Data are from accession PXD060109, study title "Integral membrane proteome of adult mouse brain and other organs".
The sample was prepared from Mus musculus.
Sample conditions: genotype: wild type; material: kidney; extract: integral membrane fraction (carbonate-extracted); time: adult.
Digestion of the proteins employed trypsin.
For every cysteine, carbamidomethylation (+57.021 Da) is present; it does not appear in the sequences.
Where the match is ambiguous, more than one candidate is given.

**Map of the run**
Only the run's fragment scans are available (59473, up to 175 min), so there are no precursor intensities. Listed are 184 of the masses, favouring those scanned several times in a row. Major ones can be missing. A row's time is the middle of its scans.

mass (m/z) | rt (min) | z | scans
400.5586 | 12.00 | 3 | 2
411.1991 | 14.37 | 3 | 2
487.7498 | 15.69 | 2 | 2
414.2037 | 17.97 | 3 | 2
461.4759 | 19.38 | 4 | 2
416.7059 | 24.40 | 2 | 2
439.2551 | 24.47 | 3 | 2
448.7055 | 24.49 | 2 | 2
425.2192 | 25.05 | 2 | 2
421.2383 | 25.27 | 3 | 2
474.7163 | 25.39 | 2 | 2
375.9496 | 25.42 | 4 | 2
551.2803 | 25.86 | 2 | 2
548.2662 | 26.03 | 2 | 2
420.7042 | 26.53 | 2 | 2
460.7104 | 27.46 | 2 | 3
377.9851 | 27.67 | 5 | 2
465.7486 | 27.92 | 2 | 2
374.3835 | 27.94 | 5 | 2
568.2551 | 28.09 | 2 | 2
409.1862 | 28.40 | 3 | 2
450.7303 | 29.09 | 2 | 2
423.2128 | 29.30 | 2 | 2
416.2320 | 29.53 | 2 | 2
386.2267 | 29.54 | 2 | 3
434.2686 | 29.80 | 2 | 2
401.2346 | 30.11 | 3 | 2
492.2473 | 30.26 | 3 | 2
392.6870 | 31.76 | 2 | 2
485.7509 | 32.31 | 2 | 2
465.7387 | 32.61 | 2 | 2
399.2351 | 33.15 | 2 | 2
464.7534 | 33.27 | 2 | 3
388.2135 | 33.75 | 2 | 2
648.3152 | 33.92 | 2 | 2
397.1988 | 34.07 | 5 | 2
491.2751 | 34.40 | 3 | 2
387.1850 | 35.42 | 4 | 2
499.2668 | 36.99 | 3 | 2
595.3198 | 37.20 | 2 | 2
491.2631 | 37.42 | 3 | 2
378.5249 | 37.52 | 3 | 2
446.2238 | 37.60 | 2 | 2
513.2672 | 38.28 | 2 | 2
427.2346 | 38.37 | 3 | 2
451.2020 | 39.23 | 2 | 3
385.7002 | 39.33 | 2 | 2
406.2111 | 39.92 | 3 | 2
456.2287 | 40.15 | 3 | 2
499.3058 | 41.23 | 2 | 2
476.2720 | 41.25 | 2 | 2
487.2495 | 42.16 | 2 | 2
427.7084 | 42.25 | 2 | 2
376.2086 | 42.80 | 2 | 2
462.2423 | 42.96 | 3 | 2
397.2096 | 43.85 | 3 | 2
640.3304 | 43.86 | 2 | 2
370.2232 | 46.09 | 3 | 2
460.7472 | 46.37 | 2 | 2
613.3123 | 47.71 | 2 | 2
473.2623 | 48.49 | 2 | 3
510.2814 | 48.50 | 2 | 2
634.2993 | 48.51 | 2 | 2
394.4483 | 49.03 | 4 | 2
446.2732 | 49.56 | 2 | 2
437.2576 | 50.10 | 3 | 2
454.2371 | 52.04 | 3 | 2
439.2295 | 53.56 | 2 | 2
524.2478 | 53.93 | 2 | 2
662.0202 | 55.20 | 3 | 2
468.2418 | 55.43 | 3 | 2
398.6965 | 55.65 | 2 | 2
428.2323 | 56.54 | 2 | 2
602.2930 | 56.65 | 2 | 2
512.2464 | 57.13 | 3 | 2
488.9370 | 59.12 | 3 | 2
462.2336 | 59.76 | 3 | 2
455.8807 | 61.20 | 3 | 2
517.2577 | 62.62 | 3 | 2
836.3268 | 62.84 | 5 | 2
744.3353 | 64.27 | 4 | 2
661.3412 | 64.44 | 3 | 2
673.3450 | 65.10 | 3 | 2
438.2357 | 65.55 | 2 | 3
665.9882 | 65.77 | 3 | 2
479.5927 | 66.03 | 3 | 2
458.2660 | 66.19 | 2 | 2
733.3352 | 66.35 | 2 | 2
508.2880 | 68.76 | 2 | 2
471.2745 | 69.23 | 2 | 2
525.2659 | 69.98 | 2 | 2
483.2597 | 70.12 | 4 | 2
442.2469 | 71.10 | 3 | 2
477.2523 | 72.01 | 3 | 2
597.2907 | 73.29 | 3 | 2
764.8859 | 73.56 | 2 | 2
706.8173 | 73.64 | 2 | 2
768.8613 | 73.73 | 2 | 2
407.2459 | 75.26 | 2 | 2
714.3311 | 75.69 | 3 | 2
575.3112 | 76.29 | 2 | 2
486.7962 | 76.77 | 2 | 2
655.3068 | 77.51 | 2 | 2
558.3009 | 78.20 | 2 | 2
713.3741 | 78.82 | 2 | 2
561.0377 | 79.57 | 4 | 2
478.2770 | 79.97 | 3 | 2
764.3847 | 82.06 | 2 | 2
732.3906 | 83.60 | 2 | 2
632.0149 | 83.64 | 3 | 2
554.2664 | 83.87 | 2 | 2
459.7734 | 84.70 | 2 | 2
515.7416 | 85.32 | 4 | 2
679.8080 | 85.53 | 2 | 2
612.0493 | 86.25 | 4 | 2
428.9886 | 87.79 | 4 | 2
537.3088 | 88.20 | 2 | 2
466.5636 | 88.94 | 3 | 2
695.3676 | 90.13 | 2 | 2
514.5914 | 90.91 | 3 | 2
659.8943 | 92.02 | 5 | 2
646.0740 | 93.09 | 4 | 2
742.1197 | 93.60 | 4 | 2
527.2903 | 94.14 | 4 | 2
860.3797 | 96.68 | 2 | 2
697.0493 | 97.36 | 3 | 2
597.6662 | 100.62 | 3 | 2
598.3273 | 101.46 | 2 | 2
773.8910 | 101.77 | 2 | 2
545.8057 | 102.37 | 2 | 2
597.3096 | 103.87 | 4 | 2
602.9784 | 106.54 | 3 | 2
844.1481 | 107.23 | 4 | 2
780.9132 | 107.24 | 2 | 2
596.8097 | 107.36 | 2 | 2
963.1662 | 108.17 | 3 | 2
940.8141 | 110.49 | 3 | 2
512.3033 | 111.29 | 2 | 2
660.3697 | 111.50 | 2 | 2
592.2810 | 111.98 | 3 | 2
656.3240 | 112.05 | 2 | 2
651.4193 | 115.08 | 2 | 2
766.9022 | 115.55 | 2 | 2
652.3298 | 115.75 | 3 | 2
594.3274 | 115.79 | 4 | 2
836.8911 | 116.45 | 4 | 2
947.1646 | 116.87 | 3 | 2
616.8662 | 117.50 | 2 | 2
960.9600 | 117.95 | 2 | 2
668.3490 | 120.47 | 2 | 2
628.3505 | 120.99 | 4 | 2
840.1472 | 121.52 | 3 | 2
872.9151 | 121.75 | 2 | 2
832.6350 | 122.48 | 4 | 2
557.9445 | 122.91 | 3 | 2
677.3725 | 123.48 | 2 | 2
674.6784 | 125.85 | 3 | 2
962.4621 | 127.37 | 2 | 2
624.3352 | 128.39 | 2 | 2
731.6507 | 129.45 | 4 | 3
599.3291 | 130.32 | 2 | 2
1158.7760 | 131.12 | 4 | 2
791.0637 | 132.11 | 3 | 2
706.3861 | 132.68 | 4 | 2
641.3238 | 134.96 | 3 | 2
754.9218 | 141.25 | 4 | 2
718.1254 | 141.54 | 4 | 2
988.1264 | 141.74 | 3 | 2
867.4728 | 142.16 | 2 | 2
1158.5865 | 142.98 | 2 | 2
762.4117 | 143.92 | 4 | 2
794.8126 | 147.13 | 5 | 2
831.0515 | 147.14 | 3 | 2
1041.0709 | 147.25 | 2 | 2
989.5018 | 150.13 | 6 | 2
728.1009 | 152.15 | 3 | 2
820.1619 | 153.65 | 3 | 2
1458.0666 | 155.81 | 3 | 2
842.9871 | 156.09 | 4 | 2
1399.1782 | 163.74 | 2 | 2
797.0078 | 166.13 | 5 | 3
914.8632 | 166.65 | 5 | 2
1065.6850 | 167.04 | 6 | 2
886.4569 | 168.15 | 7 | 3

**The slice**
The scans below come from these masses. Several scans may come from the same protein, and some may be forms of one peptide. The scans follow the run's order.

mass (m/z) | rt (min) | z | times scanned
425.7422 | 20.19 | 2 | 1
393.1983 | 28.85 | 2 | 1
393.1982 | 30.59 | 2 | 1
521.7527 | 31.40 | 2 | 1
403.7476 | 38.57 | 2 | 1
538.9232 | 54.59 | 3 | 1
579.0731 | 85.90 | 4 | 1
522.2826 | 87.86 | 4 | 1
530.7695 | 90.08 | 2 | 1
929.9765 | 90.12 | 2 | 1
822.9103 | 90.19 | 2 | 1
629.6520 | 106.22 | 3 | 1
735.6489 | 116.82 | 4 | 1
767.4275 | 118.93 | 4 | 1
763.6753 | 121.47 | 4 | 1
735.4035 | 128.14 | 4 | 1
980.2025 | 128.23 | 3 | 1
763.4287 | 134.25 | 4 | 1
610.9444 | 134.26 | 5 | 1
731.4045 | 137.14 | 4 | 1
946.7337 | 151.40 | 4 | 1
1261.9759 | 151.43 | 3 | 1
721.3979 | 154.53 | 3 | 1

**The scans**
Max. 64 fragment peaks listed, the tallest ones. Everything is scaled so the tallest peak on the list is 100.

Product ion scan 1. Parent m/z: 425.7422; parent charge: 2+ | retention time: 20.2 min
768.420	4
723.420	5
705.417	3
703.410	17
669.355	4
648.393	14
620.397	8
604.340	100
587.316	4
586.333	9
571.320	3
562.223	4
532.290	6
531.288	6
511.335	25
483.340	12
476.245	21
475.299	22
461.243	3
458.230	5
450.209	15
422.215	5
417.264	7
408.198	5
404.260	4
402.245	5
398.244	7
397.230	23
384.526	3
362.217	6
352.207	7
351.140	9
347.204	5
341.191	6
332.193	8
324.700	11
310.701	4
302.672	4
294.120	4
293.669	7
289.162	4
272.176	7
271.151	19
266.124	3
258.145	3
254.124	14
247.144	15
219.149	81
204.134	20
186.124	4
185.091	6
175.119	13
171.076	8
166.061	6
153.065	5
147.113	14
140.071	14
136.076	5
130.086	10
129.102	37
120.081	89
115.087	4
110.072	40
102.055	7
Sequence: FVEATRK (confident, 98%)
From: 2-aminomuconic semialdehyde dehydrogenase (Aldh8a1, Q8BH00)
Identified fragments:
147.113,y1
404.260,y3
475.299,y4
604.340,y5
302.672,y5^2
703.410,y6
352.207,y6^2
247.144,b2
129.102,y1-H2O
130.086,y1-NH3
586.333,y5-H2O
587.316,y5-NH3
293.669,y5-H2O^2
219.149,a2
102.055,immonium E
120.081,immonium F

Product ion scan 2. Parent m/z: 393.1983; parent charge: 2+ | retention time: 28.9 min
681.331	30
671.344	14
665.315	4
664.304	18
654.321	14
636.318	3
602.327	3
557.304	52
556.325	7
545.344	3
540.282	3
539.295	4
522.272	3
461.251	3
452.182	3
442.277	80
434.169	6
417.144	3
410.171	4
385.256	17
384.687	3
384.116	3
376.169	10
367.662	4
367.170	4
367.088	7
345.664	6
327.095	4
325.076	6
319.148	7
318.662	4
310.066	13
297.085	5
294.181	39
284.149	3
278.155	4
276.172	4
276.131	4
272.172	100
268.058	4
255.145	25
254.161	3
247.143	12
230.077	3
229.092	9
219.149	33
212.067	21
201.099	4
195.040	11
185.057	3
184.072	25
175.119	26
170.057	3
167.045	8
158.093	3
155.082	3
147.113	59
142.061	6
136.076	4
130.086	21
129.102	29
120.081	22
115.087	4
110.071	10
Sequence: NNN[Deamidated]GLPR (confident, 99%)
From: Broad substrate specificity ATP-binding cassette transporter ABCG2 (Abcg2, Q7TMS5)
Identified fragments:
175.119,y1
272.172,y2
385.256,y3
442.277,y4
557.304,y5
671.344,y6
229.092,b2
158.093,y1-NH3
254.161,y2-H2O
255.145,y2-NH3
540.282,y5-NH3
654.321,y6-NH3
212.067,b2-NH3
327.095,b3-NH3
384.116,b4-NH3
201.099,a2
384.687,prec-NH3^2
230.077,internal NN[Deamidated]

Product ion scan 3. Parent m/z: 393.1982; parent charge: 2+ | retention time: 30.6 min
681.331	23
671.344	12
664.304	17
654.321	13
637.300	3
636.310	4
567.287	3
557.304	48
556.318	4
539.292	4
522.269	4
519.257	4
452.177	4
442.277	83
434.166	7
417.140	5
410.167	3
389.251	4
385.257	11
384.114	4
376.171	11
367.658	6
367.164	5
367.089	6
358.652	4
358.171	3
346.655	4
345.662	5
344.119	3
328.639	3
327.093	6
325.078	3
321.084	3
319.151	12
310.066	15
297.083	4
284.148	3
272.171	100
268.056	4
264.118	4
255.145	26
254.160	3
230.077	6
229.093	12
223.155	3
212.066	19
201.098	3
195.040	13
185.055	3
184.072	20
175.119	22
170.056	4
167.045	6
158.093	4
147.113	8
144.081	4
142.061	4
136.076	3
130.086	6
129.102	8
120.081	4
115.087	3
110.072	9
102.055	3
The same precursor as scan 2, but 2 min later. Recurring here: that scan's b2, y1, y2, y3, y4, y5 and y6.
Sequence: NNN[Deamidated]GLPR (confident, 99%)
From: Broad substrate specificity ATP-binding cassette transporter ABCG2 (Abcg2, Q7TMS5)
Identified fragments:
175.119,y1
272.171,y2
385.257,y3
442.277,y4
557.304,y5
671.344,y6
229.093,b2
344.119,b3
158.093,y1-NH3
254.160,y2-H2O
255.145,y2-NH3
654.321,y6-NH3
212.066,b2-NH3
327.093,b3-NH3
384.114,b4-NH3
201.098,a2
230.077,internal NN[Deamidated]

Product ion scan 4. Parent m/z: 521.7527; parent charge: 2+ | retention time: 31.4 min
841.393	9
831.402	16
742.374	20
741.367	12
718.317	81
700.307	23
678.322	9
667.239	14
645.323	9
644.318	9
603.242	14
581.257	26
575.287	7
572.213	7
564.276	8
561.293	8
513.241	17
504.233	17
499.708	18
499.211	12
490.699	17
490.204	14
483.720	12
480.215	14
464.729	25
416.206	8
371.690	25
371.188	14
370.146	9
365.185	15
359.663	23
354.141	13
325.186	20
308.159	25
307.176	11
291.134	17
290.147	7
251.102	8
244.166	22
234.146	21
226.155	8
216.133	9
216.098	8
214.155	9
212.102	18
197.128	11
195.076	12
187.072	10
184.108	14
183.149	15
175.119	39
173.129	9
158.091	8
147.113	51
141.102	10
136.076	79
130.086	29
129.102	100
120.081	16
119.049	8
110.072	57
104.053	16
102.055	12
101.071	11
Sequence: NPIHTDMSK (confident, 99%)
From: Aquaporin-11 (Aqp11, Q8BHH1)
Identified fragments:
147.113,y1
234.146,y2
365.185,y3
480.215,y4
581.257,y5
291.134,y5^2
718.317,y6
359.663,y6^2
831.402,y7
416.206,y7^2
464.729,y8^2
212.102,b2
325.186,b3
678.322,b6
129.102,y1-H2O
130.086,y1-NH3
216.133,y2-H2O
700.307,y6-H2O
195.076,b2-NH3
307.176,b3-H2O
308.159,b3-NH3
184.108,a2
513.241,prec-NH3^2
354.141,internal HTD
564.276,internal PIHTD
104.053,immonium M
110.072,immonium H

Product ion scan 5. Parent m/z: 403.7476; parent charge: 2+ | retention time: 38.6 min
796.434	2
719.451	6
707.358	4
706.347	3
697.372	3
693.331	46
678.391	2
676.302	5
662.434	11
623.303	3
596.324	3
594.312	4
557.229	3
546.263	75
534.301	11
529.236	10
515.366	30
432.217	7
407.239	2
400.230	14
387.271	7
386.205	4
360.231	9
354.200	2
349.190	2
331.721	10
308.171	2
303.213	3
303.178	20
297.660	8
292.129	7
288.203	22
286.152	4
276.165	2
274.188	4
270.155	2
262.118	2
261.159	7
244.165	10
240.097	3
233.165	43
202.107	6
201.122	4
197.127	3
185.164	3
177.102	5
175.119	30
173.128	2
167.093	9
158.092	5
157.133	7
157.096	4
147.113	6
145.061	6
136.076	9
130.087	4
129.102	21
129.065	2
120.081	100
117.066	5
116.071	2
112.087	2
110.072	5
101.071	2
Sequence: SGFLVRK (probable, 95%)
From: Broad substrate specificity ATP-binding cassette transporter ABCG2 (Abcg2, Q7TMS5)
Identified fragments:
147.113,y1
303.213,y2
515.366,y4
662.434,y5
331.721,y5^2
719.451,y6
360.231,y6^2
145.061,b2
292.129,b3
129.102,y1-H2O
130.087,y1-NH3
117.066,a2
112.087,immonium R-NH3
120.081,immonium F

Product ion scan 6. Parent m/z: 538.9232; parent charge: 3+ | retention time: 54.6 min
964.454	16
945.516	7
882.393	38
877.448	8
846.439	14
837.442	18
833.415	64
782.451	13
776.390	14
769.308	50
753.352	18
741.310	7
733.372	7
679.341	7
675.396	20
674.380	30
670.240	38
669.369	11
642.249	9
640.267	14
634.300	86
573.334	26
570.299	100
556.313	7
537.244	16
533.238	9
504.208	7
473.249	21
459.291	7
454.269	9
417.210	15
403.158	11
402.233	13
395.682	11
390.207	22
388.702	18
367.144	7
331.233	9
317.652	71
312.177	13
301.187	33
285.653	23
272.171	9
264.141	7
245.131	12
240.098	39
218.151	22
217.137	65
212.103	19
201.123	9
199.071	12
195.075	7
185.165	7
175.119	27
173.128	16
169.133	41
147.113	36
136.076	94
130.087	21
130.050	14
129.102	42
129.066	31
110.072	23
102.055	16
Sequence: [Acetyl]-SSSNDHVLVPM[Oxidation]SQR (confident, 99%)
From: Broad substrate specificity ATP-binding cassette transporter ABCG2 (Abcg2, Q7TMS5)
Identified fragments:
175.119,y1
390.207,y3
537.244,y4
634.300,y5
317.652,y5^2
733.372,y6
846.439,y7
945.516,y8
130.050,b1
670.240,b6
769.308,b7
882.393,b8
473.249,y4-CH4SO
570.299,y5-CH4SO
285.653,y5-CH4SO^2
669.369,y6-CH4SO
782.451,y7-CH4SO
199.071,b2-H2O
102.055,a1
642.249,a6
741.310,a7
533.238,prec-NH3^3
110.072,immonium H

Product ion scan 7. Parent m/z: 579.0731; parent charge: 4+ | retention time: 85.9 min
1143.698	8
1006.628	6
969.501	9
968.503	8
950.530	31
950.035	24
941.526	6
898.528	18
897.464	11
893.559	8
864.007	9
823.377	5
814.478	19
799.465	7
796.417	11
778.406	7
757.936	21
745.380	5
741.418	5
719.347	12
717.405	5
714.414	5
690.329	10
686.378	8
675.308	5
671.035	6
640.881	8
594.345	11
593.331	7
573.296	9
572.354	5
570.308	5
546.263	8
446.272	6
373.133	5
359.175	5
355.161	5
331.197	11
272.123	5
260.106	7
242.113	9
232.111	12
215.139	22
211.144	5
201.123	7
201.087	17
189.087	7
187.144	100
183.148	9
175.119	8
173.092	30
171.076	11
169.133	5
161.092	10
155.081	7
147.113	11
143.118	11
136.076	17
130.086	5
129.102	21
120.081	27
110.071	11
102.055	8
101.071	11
Sequence: TLAEGDVLSFHHITYRVKVK (confident, 99%)
From: Broad substrate specificity ATP-binding cassette transporter ABCG2 (Abcg2, Q7TMS5)
Identified fragments:
147.113,y1
893.559,y7
1006.628,y8
1143.698,y9
572.354,y9^2
640.881,y10^2
714.414,y11^2
757.936,y12^2
814.478,y13^2
864.007,y14^2
950.035,y16^2
215.139,b2
129.102,y1-H2O
130.086,y1-NH3
941.526,y16-NH3^2
187.144,a2
173.092,internal AE-CO
201.087,internal AE
201.123,internal LS
272.123,internal GDV
373.133,internal AEGD
102.055,immonium E
110.071,immonium H
120.081,immonium F
136.076,immonium Y
950.530,y16^2 M+1

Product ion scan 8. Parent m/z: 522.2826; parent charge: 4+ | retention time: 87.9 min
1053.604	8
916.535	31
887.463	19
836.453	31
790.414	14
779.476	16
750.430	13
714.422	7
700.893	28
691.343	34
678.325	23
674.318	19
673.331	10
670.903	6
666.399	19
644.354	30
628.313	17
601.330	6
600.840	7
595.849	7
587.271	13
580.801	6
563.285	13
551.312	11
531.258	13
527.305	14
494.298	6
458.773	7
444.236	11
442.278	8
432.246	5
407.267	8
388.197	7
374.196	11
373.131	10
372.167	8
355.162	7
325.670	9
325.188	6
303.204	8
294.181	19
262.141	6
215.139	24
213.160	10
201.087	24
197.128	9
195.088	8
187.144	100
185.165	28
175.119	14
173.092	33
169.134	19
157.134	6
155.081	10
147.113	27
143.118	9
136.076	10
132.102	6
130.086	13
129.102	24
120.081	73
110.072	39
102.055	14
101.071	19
Relative to scan 7, the neutral mass is about 227.16 Da lighter. The peaks in common include that scan's b2 and y1. Shifted by that mass, divided by the ion's charge: that scan's y7 to 666.399 (y5 here), y8 to 779.476 (y6 here), y9 to 916.535 (y7 here), y9^2 to 458.773 (y7^2 here), y10^2 to 527.305 (y8^2 here).
Sequence: TLAEGDVLSFHHITYRVK (confident, 99%)
From: Broad substrate specificity ATP-binding cassette transporter ABCG2 (Abcg2, Q7TMS5)
Identified fragments:
147.113,y1
666.399,y5
779.476,y6
916.535,y7
458.773,y7^2
1053.604,y8
527.305,y8^2
600.840,y9^2
644.354,y10^2
700.893,y11^2
750.430,y12^2
836.453,y14^2
215.139,b2
587.271,b6
129.102,y1-H2O
130.086,y1-NH3
325.188,y5-NH3^2
197.128,b2-H2O
187.144,a2
173.092,internal AE-CO
185.165,internal VL-CO
201.087,internal AE
213.160,internal VL
372.167,internal SFH
102.055,immonium E
110.072,immonium H
120.081,immonium F
136.076,immonium Y

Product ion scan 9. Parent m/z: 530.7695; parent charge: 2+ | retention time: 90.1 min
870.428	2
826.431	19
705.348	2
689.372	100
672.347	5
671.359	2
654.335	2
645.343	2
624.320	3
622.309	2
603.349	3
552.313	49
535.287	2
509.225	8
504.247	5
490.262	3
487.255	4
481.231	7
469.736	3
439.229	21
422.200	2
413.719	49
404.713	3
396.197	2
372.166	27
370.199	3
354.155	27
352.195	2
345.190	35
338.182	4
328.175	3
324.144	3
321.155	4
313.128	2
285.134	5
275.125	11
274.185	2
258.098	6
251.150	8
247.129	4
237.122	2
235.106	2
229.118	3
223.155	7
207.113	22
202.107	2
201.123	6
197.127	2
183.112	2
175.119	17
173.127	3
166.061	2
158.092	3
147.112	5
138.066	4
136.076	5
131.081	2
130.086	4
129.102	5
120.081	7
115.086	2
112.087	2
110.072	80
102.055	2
Sequence: SFHHITYR (confident, 99%)
From: Broad substrate specificity ATP-binding cassette transporter ABCG2 (Abcg2, Q7TMS5)
Identified fragments:
175.119,y1
338.182,y2
439.229,y3
552.313,y4
689.372,y5
345.190,y5^2
826.431,y6
413.719,y6^2
487.255,y7^2
235.106,b2
372.166,b3
509.225,b4
622.309,b5
158.092,y1-NH3
321.155,y2-NH3
422.200,y3-NH3
535.287,y4-NH3
671.359,y5-H2O
672.347,y5-NH3
404.713,y6-H2O^2
354.155,b3-H2O
705.348,b6-H2O
207.113,a2
481.231,a4
223.155,internal HI-CO
247.129,internal HH-CO
251.150,internal HI
275.125,internal HH
285.134,internal FH
352.195,internal HIT
110.072,immonium H
112.087,immonium R-NH3
120.081,immonium F
136.076,immonium Y

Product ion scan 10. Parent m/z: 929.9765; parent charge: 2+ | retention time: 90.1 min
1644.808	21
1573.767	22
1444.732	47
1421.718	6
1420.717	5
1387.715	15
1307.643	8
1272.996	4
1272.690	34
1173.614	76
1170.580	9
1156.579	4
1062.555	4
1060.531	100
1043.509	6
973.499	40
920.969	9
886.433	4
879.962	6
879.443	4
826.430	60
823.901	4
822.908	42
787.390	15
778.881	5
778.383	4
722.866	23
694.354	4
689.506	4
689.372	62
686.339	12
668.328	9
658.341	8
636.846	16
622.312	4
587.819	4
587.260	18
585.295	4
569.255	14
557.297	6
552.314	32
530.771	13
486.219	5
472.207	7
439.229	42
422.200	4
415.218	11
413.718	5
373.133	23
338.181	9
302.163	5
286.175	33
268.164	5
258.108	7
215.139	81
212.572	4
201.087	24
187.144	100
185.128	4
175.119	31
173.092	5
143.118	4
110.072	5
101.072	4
Compared with scan 8, this peptide measures about 227.16 Da lighter. Recurring here: that scan's b2 and b6. Shifted by that mass, divided by the ion's charge: that scan's y5 to 439.229 (y3 here), y6 to 552.314 (y4 here), y7 to 689.372 (y5 here), y8 to 826.430 (y6 here), y10^2 to 530.771 (y8^2 here).
Sequence: TLAEGDVLSFHHITYR (confident, 99%)
From: Broad substrate specificity ATP-binding cassette transporter ABCG2 (Abcg2, Q7TMS5)
Identified fragments:
175.119,y1
338.181,y2
439.229,y3
552.314,y4
689.372,y5
826.430,y6
973.499,y7
1060.531,y8
530.771,y8^2
1173.614,y9
1272.690,y10
636.846,y10^2
1387.715,y11
694.354,y11^2
1444.732,y12
722.866,y12^2
1573.767,y13
787.390,y13^2
1644.808,y14
822.908,y14^2
879.443,y15^2
215.139,b2
286.175,b3
415.218,b4
587.260,b6
686.339,b7
1170.580,b11
1307.643,b12
1420.717,b13
422.200,y3-NH3
1043.509,y8-NH3
1156.579,y9-NH3
778.383,y13-H2O^2
778.881,y13-NH3^2
268.164,b3-H2O
569.255,b6-H2O
668.328,b7-H2O
187.144,a2
658.341,a7
920.969,prec-H2O^2
173.092,internal AE-CO
185.128,internal LA
201.087,internal AE
258.108,internal AEG
373.133,internal AEGD
110.072,immonium H
1421.718,b13 M+1

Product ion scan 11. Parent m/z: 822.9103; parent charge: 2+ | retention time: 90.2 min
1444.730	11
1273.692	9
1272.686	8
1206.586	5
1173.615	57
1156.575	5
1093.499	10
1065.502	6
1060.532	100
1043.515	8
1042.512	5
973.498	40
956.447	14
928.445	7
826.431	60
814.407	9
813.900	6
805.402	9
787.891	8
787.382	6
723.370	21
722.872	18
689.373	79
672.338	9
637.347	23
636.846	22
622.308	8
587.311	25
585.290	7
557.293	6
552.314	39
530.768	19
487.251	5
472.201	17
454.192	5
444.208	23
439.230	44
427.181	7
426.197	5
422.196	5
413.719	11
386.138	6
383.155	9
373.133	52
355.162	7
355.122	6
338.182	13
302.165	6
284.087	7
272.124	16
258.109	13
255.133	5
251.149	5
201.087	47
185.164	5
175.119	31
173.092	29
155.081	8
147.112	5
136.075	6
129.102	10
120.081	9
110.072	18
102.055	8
Relative to scan 10, the neutral mass is about 214.13 Da lighter. Shared peaks include scan 10's y7, y8, y8^2, y9, y10, y10^2, y12 and y12^2. Moved by the same mass: scan 10's b4 to 201.087 (b2 here), b6 to 373.133 (b4 here), b7 to 472.201 (b5 here), b11 to 956.447 (b9 here), b12 to 1093.499 (b10 here).
Sequence: AEGDVLSFHHITYR (confident, 99%)
From: Broad substrate specificity ATP-binding cassette transporter ABCG2 (Abcg2, Q7TMS5)
Identified fragments:
175.119,y1
338.182,y2
439.230,y3
552.314,y4
689.373,y5
826.431,y6
973.498,y7
487.251,y7^2
1060.532,y8
530.768,y8^2
1173.615,y9
587.311,y9^2
1272.686,y10
636.846,y10^2
1444.730,y12
722.872,y12^2
201.087,b2
258.109,b3
373.133,b4
472.201,b5
585.290,b6
956.447,b9
1093.499,b10
1206.586,b11
1042.512,y8-H2O
355.122,b4-H2O
454.192,b5-H2O
173.092,a2
444.208,a5
557.293,a6
928.445,a9
813.900,prec-H2O^2
251.149,internal HI
272.124,internal GDV
422.196,internal FHH
102.055,immonium E
110.072,immonium H
120.081,immonium F
136.075,immonium Y
637.347,y10^2 M+1
723.370,y12^2 M+1
814.407,prec-H2O^2 M+1
1273.692,y10 M+1

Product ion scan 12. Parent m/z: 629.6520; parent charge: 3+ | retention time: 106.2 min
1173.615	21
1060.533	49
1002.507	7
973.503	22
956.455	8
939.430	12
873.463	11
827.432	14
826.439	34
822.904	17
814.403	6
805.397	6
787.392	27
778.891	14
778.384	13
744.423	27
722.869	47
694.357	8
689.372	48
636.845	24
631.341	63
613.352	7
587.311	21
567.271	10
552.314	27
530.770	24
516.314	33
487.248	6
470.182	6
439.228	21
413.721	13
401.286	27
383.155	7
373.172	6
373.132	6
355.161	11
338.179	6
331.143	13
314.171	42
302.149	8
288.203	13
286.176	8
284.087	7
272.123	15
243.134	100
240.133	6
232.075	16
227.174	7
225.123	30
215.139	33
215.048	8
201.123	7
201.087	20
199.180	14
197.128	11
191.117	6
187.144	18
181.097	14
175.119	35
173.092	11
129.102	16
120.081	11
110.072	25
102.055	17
Compared with scan 10, this peptide measures about 28.00 Da heavier. The peaks in common include scan 10's y8, y8^2, y9, y10^2, y11^2, y12^2, y13^2 and y14^2. Moved by the same mass: that scan's b2 to 243.134, b3 to 314.171.
Sequence: [Formyl]-TLAEGDVLSFHHITYR (probable, 85%)
From: Broad substrate specificity ATP-binding cassette transporter ABCG2 (Abcg2, Q7TMS5)
Identified fragments:
175.119,y1
338.179,y2
439.228,y3
552.314,y4
689.372,y5
826.439,y6
413.721,y6^2
973.503,y7
487.248,y7^2
1060.533,y8
530.770,y8^2
1173.615,y9
587.311,y9^2
636.845,y10^2
694.357,y11^2
722.869,y12^2
787.392,y13^2
822.904,y14^2
243.134,b2
314.171,b3
778.384,y13-H2O^2
814.403,y14-NH3^2
225.123,b2-H2O
102.055,a1
215.139,a2
286.176,a3
173.092,internal AE-CO
201.087,internal AE
201.123,internal LS
272.123,internal GDV
373.132,internal AEGD
110.072,immonium H
120.081,immonium F
778.891,y13-H2O^2 M+1

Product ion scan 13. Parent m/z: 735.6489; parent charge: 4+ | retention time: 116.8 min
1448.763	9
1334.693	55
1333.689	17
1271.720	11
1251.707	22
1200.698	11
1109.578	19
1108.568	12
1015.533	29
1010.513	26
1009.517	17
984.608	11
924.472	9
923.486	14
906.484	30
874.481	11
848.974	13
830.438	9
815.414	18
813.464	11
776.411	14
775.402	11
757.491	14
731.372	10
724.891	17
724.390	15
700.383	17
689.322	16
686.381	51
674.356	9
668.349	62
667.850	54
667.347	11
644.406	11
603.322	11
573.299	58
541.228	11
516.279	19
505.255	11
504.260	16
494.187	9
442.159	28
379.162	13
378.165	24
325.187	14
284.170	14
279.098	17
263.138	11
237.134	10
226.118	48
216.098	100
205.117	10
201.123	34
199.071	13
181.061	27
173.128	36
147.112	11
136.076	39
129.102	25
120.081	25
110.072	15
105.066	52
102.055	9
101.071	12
Sequence: TVEKEILSDIN[Deamidated]GIM[Oxidation]KPGLNAILGPTGGGK (probable, 90%)
From: Broad substrate specificity ATP-binding cassette transporter ABCG2 (Abcg2, Q7TMS5)
Identified fragments:
147.112,y1
516.279,y6
573.299,y7
686.381,y8
1251.707,y14
848.974,y18^2
906.484,y19^2
201.123,b2
700.383,b6
813.464,b7
1015.533,b9
129.102,y1-H2O
874.481,y19-CH4SO^2
173.128,a2
216.098,internal TGG
102.055,immonium E

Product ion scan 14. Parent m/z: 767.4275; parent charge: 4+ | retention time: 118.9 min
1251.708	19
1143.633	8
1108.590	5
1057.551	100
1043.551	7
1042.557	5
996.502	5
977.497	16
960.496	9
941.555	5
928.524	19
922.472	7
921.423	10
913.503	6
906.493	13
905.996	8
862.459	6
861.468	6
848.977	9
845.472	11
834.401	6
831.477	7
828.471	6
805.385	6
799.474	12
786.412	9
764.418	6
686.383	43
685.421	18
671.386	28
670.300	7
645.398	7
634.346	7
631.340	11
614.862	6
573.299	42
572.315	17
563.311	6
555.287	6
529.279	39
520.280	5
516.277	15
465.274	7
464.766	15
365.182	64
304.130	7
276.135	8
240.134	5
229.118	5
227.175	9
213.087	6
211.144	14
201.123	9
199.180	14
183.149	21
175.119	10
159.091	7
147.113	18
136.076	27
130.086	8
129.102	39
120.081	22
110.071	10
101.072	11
Relative to scan 13, the neutral mass is about 127.11 Da heavier. Shared peaks include scan 13's y1, y6, y7, y8, y14 and y18^2.
Sequence: KTVEKEILSDINGIM[Oxidation]KPGLNAILGPTGGGK (probable, 90%)
From: Broad substrate specificity ATP-binding cassette transporter ABCG2 (Abcg2, Q7TMS5)
Identified fragments:
147.113,y1
516.277,y6
573.299,y7
686.383,y8
799.474,y9
1251.708,y14
848.977,y18^2
905.996,y19^2
913.503,y27^3
828.471,b7
941.555,b8
1143.633,b10
572.315,b10^2
563.311,b15^3
129.102,y1-H2O
130.086,y1-NH3
555.287,y7-H2O
906.493,y19^2 M+1

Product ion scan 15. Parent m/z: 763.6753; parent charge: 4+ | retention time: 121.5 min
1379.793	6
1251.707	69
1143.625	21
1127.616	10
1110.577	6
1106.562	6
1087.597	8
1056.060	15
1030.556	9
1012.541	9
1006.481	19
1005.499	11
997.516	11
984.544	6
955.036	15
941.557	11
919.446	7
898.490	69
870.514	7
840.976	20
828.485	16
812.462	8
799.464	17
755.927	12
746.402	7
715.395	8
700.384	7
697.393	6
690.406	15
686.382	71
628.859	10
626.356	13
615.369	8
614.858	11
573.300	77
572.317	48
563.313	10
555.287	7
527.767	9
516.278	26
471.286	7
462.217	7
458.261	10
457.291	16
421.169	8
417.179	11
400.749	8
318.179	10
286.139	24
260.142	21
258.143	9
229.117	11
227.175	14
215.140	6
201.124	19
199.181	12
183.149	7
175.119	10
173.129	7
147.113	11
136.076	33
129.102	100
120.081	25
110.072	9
Against scan 14, this peptide measures about 15.01 Da lighter. Recurring here: that scan's b10, b10^2, y1, y6, y7, y8, y9 and y14. Shifted by that mass, divided by the ion's charge: scan 14's y19^2 to 898.490.
Sequence: KTVEKEILSDIN[Deamidated]GIMKPGLNAILGPTGGGK (confident, 99%)
From: Broad substrate specificity ATP-binding cassette transporter ABCG2 (Abcg2, Q7TMS5)
Identified fragments:
147.113,y1
318.179,y4
516.278,y6
573.300,y7
686.382,y8
799.464,y9
870.514,y10
984.544,y11
1251.707,y14
626.356,y14^2
1379.793,y15
690.406,y15^2
755.927,y16^2
812.462,y17^2
840.976,y18^2
898.490,y19^2
955.036,y20^2
1012.541,y21^2
1056.060,y22^2
458.261,b4
715.395,b6
828.485,b7
941.557,b8
471.286,b8^2
1143.625,b10
572.317,b10^2
628.859,b11^2
129.102,y1-H2O
555.287,y7-H2O
697.393,b6-H2O
563.313,b10-H2O^2
173.129,internal TV-CO
199.181,internal IL-CO
201.124,internal TV
227.175,internal IL
229.117,internal VE
258.143,internal EK
260.142,internal MK
286.139,internal IN[Deamidated]G
417.179,internal N[Deamidated]GIM

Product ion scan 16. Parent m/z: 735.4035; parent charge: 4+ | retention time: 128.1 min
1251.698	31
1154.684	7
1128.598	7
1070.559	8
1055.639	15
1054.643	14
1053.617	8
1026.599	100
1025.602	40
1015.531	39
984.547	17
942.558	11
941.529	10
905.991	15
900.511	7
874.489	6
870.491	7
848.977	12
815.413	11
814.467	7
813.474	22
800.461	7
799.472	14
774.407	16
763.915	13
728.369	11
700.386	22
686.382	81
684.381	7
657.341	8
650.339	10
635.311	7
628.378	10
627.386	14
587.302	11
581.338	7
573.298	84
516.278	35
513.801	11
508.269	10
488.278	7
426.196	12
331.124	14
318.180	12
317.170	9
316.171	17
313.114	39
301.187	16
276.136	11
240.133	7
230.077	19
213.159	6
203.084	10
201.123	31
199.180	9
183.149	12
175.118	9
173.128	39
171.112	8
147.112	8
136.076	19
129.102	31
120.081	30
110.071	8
Relative to scan 13, this peptide measures about 0.98 Da lighter. Shared peaks include that scan's b7, b9, y1, y6, y7, y8, y14 and y18^2. Moved by the same mass, divided by the ion's charge: scan 13's y19^2 to 905.991.
Sequence: TVEKEILSDINGIM[Oxidation]KPGLNAILGPTGGGK (confident, 99%)
From: Broad substrate specificity ATP-binding cassette transporter ABCG2 (Abcg2, Q7TMS5)
Identified fragments:
147.112,y1
318.180,y4
516.278,y6
573.298,y7
686.382,y8
799.472,y9
870.491,y10
984.547,y11
1251.698,y14
763.915,y16^2
848.977,y18^2
905.991,y19^2
201.123,b2
587.302,b5
700.386,b6
813.474,b7
900.511,b8
1015.531,b9
508.269,b9^2
1128.598,b10
650.339,b12^2
1070.559,b20^2
874.489,b25^3
129.102,y1-H2O
173.128,a2
171.112,internal GI
276.136,internal M[Oxidation]K

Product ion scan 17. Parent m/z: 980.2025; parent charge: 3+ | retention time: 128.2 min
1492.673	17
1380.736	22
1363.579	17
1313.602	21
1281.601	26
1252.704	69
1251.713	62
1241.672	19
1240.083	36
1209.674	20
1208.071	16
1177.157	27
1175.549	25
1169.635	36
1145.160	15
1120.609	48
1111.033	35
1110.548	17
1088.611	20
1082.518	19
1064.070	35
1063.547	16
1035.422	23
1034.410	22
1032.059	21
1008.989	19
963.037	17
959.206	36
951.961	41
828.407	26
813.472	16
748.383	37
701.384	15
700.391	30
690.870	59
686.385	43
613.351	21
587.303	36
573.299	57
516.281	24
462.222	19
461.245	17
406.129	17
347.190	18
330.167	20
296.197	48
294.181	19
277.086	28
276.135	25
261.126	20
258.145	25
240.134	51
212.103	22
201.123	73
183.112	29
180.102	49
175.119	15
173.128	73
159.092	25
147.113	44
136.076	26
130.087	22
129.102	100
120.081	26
The same neutral mass as scan 16, at another charge and at about the same time. Recurring here: that scan's b5, b6, b7, y1, y6, y7, y8 and y14.
Sequence: TVEKEILSDINGIM[Oxidation]KPGLNAILGPTGGGK (probable, 90%)
From: Broad substrate specificity ATP-binding cassette transporter ABCG2 (Abcg2, Q7TMS5)
Identified fragments:
147.113,y1
516.281,y6
573.299,y7
686.385,y8
1251.713,y14
201.123,b2
330.167,b3
587.303,b5
700.391,b6
813.472,b7
129.102,y1-H2O
130.087,y1-NH3
183.112,b2-H2O
173.128,a2
Probable co-eluting peptide: VTLM[Oxidation]EEGFNPTVIKDTLYFM[Oxidation]DDAEK (3+, m/z 980.13): y3 347.190, b4 461.245, y4 462.222, y8 1034.410, y11 1363.579

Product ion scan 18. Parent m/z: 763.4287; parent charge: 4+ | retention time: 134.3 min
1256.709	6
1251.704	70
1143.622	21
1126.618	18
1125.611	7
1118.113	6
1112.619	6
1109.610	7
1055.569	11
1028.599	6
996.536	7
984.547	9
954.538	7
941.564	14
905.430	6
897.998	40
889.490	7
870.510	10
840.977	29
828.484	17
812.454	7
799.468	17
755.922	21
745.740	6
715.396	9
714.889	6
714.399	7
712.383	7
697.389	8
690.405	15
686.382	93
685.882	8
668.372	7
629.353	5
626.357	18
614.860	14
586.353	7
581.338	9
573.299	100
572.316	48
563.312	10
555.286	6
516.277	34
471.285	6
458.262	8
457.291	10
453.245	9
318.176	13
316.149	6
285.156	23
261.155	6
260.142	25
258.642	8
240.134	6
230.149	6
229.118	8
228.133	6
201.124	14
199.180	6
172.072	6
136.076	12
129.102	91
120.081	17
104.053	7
Compared with scan 15, this peptide measures about 0.99 Da lighter. Recurring here: that scan's y9, y10, y11, y14, y14^2, y15^2, y16^2 and y18^2. Moved by the same mass, divided by the ion's charge: scan 15's y19^2 to 897.998, y20^2 to 954.538, y22^2 to 1055.569.
Sequence: KTVEKEILSDINGIMKPGLNAILGPTGGGK (confident, 99%)
From: Broad substrate specificity ATP-binding cassette transporter ABCG2 (Abcg2, Q7TMS5)
Identified fragments:
261.155,y3
318.176,y4
516.277,y6
258.642,y6^2
573.299,y7
686.382,y8
799.468,y9
870.510,y10
984.547,y11
1251.704,y14
626.357,y14^2
690.405,y15^2
755.922,y16^2
840.977,y18^2
897.998,y19^2
954.538,y20^2
1055.569,y22^2
230.149,b2
458.262,b4
586.353,b5
715.396,b6
828.484,b7
941.564,b8
471.285,b8^2
1028.599,b9
1143.622,b10
572.316,b10^2
1256.709,b11
685.882,b12^2
1126.618,b21^2
129.102,y1-H2O
555.286,y7-H2O
668.372,y8-H2O
889.490,y19-NH3^2
697.389,b6-H2O
1125.611,b10-H2O
563.312,b10-H2O^2
1118.113,b21-NH3^2
172.072,internal NG
201.124,internal TV
228.133,internal IN
229.118,internal VE
260.142,internal MK
285.156,internal ING
316.149,internal LSD
453.245,internal PGLNA
104.053,immonium M

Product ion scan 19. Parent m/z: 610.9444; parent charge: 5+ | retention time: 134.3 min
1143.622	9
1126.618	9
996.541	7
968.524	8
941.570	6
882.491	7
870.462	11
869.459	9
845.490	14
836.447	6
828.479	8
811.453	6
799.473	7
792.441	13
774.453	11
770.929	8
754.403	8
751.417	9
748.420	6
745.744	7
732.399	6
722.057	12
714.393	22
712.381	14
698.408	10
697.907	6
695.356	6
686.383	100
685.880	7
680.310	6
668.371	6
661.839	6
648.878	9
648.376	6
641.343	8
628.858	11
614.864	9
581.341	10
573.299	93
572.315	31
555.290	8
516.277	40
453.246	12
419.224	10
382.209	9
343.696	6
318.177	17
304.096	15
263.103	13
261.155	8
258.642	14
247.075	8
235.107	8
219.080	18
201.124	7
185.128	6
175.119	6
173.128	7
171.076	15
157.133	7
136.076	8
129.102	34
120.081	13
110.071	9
Same neutral mass as scan 18, at another charge and at about the same time. Shared peaks include that scan's b21^2, y3, y4, y6, y6^2, y7, y8 and y9.
Sequence: KTVEKEILSDINGIMKPGLNAILGPTGGGK (confident, 99%)
From: Broad substrate specificity ATP-binding cassette transporter ABCG2 (Abcg2, Q7TMS5)
Identified fragments:
261.155,y3
318.177,y4
419.224,y5
516.277,y6
258.642,y6^2
573.299,y7
686.383,y8
343.696,y8^2
799.473,y9
828.479,b7
941.570,b8
1143.622,b10
572.315,b10^2
628.858,b11^2
685.880,b12^2
714.393,b13^2
770.929,b14^2
836.447,b15^2
1126.618,b21^2
751.417,b21^3
129.102,y1-H2O
555.290,y7-H2O
668.371,y8-H2O
811.453,b7-NH3
968.524,b18-H2O^2
157.133,internal AI-CO
173.128,internal TV-CO
185.128,internal AI
201.124,internal TV
382.209,internal PGLN
453.246,internal PGLNA

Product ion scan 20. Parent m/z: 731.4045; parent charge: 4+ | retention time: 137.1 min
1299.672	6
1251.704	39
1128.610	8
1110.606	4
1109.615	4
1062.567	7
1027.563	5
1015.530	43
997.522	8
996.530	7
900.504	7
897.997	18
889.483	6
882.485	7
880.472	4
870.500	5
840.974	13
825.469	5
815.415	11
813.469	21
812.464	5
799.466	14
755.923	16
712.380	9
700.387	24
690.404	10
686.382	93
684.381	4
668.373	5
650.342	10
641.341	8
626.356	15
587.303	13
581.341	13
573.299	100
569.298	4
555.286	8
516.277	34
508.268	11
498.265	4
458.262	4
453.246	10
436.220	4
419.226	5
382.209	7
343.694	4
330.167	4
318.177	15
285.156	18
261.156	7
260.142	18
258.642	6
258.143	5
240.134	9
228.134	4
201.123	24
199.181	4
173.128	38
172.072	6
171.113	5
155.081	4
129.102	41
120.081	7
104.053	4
Relative to scan 16, this peptide measures about 16.00 Da lighter. Shared peaks include scan 16's b12^2, y4, y6, y7, y8, y9, y10 and y14. Shifted by that mass, divided by the ion's charge: that scan's b20^2 to 1062.567, y16^2 to 755.923, y18^2 to 840.974, y19^2 to 897.997.
Sequence: TVEKEILSDINGIMKPGLNAILGPTGGGK (confident, 99%)
From: Broad substrate specificity ATP-binding cassette transporter ABCG2 (Abcg2, Q7TMS5)
Identified fragments:
261.156,y3
318.177,y4
419.226,y5
516.277,y6
258.642,y6^2
573.299,y7
686.382,y8
343.694,y8^2
799.466,y9
870.500,y10
1251.704,y14
626.356,y14^2
690.404,y15^2
755.923,y16^2
812.464,y17^2
840.974,y18^2
897.997,y19^2
201.123,b2
330.167,b3
458.262,b4
587.303,b5
700.387,b6
813.469,b7
900.504,b8
1015.530,b9
508.268,b9^2
1128.610,b10
1299.672,b12
650.342,b12^2
1062.567,b20^2
129.102,y1-H2O
498.265,y6-H2O
555.286,y7-H2O
668.373,y8-H2O
889.483,y19-NH3^2
569.298,b5-H2O
882.485,b8-H2O
997.522,b9-H2O
1110.606,b10-H2O
641.341,b12-H2O^2
173.128,a2
155.081,internal PG
171.113,internal GI
172.072,internal NG
228.134,internal IN
240.134,internal EK-H2O
258.143,internal EK
260.142,internal MK
285.156,internal ING
382.209,internal PGLN
453.246,internal PGLNA
104.053,immonium M

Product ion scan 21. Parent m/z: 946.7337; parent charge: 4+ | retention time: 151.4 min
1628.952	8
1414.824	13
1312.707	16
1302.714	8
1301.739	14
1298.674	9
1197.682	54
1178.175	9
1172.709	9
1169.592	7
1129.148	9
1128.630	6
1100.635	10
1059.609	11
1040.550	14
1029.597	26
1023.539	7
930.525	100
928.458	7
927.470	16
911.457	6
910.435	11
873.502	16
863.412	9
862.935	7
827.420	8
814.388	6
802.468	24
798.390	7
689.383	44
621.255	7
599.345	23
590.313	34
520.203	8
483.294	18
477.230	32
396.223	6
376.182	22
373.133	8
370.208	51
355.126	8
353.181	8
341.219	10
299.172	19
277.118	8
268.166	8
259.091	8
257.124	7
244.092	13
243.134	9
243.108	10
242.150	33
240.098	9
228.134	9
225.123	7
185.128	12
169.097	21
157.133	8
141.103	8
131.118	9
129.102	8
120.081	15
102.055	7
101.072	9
Sequence: ALNALCNGLIEELNQALETFEQDPAVGAIVLTGGDK (confident, 99%)
From: Enoyl-CoA hydratase, mitochondrial (Echs1, Q8BH95)
Identified fragments:
376.182,y4
477.230,y5
590.313,y6
689.383,y7
802.468,y8
873.502,y9
930.525,y10
1029.597,y11
1100.635,y12
1197.682,y13
599.345,y13^2
1312.707,y14
185.128,b2
299.172,b3
370.208,b4
483.294,b5
814.388,b8
927.470,b9
1040.550,b10
1169.592,b11
129.102,y1-H2O
353.181,b4-NH3
157.133,a2
141.103,internal PA-CO
169.097,internal PA
225.123,internal IE-H2O
228.134,internal LN
242.150,internal GAI
243.108,internal NQ
243.134,internal IE
244.092,internal QD
259.091,internal EE
268.166,internal PAV
277.118,internal FE
341.219,internal VGAI
355.126,internal EQD-H2O
373.133,internal EQD
396.223,internal PAVGA
520.203,internal FEQD
101.072,immonium Q
102.055,immonium E
120.081,immonium F

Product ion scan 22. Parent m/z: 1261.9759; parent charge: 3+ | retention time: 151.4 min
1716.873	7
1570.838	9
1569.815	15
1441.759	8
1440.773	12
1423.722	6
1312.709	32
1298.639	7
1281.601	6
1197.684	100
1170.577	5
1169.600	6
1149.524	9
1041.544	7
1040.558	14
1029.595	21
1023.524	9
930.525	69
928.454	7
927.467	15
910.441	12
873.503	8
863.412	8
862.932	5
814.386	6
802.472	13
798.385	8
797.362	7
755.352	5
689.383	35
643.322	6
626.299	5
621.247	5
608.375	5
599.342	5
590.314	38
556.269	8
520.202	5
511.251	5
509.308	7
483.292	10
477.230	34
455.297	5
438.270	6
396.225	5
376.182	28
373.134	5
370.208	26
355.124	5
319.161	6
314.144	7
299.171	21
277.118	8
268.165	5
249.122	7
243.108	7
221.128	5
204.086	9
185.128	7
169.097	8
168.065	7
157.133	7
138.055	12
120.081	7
The same neutral mass as scan 21, at another charge and at about the same time. Recurring here: that scan's y7, y8, y9, y10, y11, y13, y13^2 and y14.
Sequence: ALNALCNGLIEELNQALETFEQDPAVGAIVLTGGDK (confident, 99%)
From: Enoyl-CoA hydratase, mitochondrial (Echs1, Q8BH95)
Identified fragments:
319.161,y3
376.182,y4
477.230,y5
590.314,y6
689.383,y7
802.472,y8
873.503,y9
930.525,y10
1029.595,y11
1197.684,y13
599.342,y13^2
1312.709,y14
1440.773,y15
1569.815,y16
1716.873,y17
185.128,b2
299.171,b3
370.208,b4
483.292,b5
643.322,b6
814.386,b8
927.467,b9
1040.558,b10
1169.600,b11
1298.639,b12
626.299,b6-NH3
797.362,b8-NH3
910.441,b9-NH3
1023.524,b10-NH3
157.133,a2
455.297,a5
169.097,internal PA
221.128,internal TF-CO
243.108,internal NQ
249.122,internal TF
268.165,internal PAV
277.118,internal FE
314.144,internal NQA
355.124,internal EQD-H2O
373.134,internal EQD
396.225,internal PAVGA
509.308,internal PAVGAI
520.202,internal FEQD
120.081,immonium F

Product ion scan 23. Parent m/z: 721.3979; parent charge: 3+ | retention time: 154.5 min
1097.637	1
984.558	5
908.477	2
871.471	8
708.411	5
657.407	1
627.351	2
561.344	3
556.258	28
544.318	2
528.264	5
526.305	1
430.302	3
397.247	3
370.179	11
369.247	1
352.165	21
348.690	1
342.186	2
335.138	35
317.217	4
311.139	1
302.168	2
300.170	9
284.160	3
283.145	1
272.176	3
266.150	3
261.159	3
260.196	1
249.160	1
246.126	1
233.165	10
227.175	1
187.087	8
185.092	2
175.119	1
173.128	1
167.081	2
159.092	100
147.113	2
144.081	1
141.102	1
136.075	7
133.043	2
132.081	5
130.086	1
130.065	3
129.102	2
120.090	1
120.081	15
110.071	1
Sequence: FLPSVIFTCILYFMLGLK (confident, 99%)
From: a variant or close relative of Broad substrate specificity ATP-binding cassette transporter ABCG2 (Abcg2, Q7TMS5)
Identified fragments:
147.113,y1
260.196,y2
317.217,y3
430.302,y4
561.344,y5
708.411,y6
871.471,y7
984.558,y8
1097.637,y9
261.159,b2
544.318,b5
657.407,b6
129.102,y1-H2O
130.086,y1-NH3
526.305,b5-H2O
233.165,a2
266.150,internal PSV-H2O
284.160,internal PSV
397.247,internal LPSV
120.081,immonium F
133.043,immonium C(cam)
136.075,immonium Y

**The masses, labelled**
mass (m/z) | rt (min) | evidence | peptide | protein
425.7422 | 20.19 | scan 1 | FVEATRK | Aldh8a1
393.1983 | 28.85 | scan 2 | NNN[Deamidated]GLPR | Abcg2
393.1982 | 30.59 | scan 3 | NNN[Deamidated]GLPR | Abcg2
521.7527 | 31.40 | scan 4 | NPIHTDMSK | Aqp11
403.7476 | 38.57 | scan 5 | SGFLVRK | Abcg2
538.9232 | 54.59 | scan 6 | [Acetyl]-SSSNDHVLVPM[Oxidation]SQR | Abcg2
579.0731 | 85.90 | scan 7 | TLAEGDVLSFHHITYRVKVK | Abcg2
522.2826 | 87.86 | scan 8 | TLAEGDVLSFHHITYRVK | Abcg2
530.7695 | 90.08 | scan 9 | SFHHITYR | Abcg2
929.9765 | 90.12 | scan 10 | TLAEGDVLSFHHITYR | Abcg2
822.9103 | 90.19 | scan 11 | AEGDVLSFHHITYR | Abcg2
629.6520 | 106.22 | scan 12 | [Formyl]-TLAEGDVLSFHHITYR | Abcg2
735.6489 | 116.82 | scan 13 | TVEKEILSDIN[Deamidated]GIM[Oxidation]KPGLNAILGPTGGGK | Abcg2
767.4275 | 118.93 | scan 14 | KTVEKEILSDINGIM[Oxidation]KPGLNAILGPTGGGK | Abcg2
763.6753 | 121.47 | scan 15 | KTVEKEILSDIN[Deamidated]GIMKPGLNAILGPTGGGK | Abcg2
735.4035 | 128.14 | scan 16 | TVEKEILSDINGIM[Oxidation]KPGLNAILGPTGGGK | Abcg2
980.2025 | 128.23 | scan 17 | TVEKEILSDINGIM[Oxidation]KPGLNAILGPTGGGK | Abcg2
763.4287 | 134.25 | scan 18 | KTVEKEILSDINGIMKPGLNAILGPTGGGK | Abcg2
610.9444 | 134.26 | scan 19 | KTVEKEILSDINGIMKPGLNAILGPTGGGK | Abcg2
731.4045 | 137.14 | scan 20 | TVEKEILSDINGIMKPGLNAILGPTGGGK | Abcg2
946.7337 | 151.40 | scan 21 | ALNALCNGLIEELNQALETFEQDPAVGAIVLTGGDK | Echs1
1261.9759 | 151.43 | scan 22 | ALNALCNGLIEELNQALETFEQDPAVGAIVLTGGDK | Echs1
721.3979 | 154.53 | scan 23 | FLPSVIFTCILYFMLGLK | a variant or close relative of Abcg2

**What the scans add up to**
- Scans 2, 3, 5, 6, 7, 8, 9, 10, 11, 12, 13, 14, 15, 16, 17, 18, 19, 20 and 23: 11 peptides of Broad substrate specificity ATP-binding cassette transporter ABCG2 (Abcg2, Q7TMS5) or of its close relatives.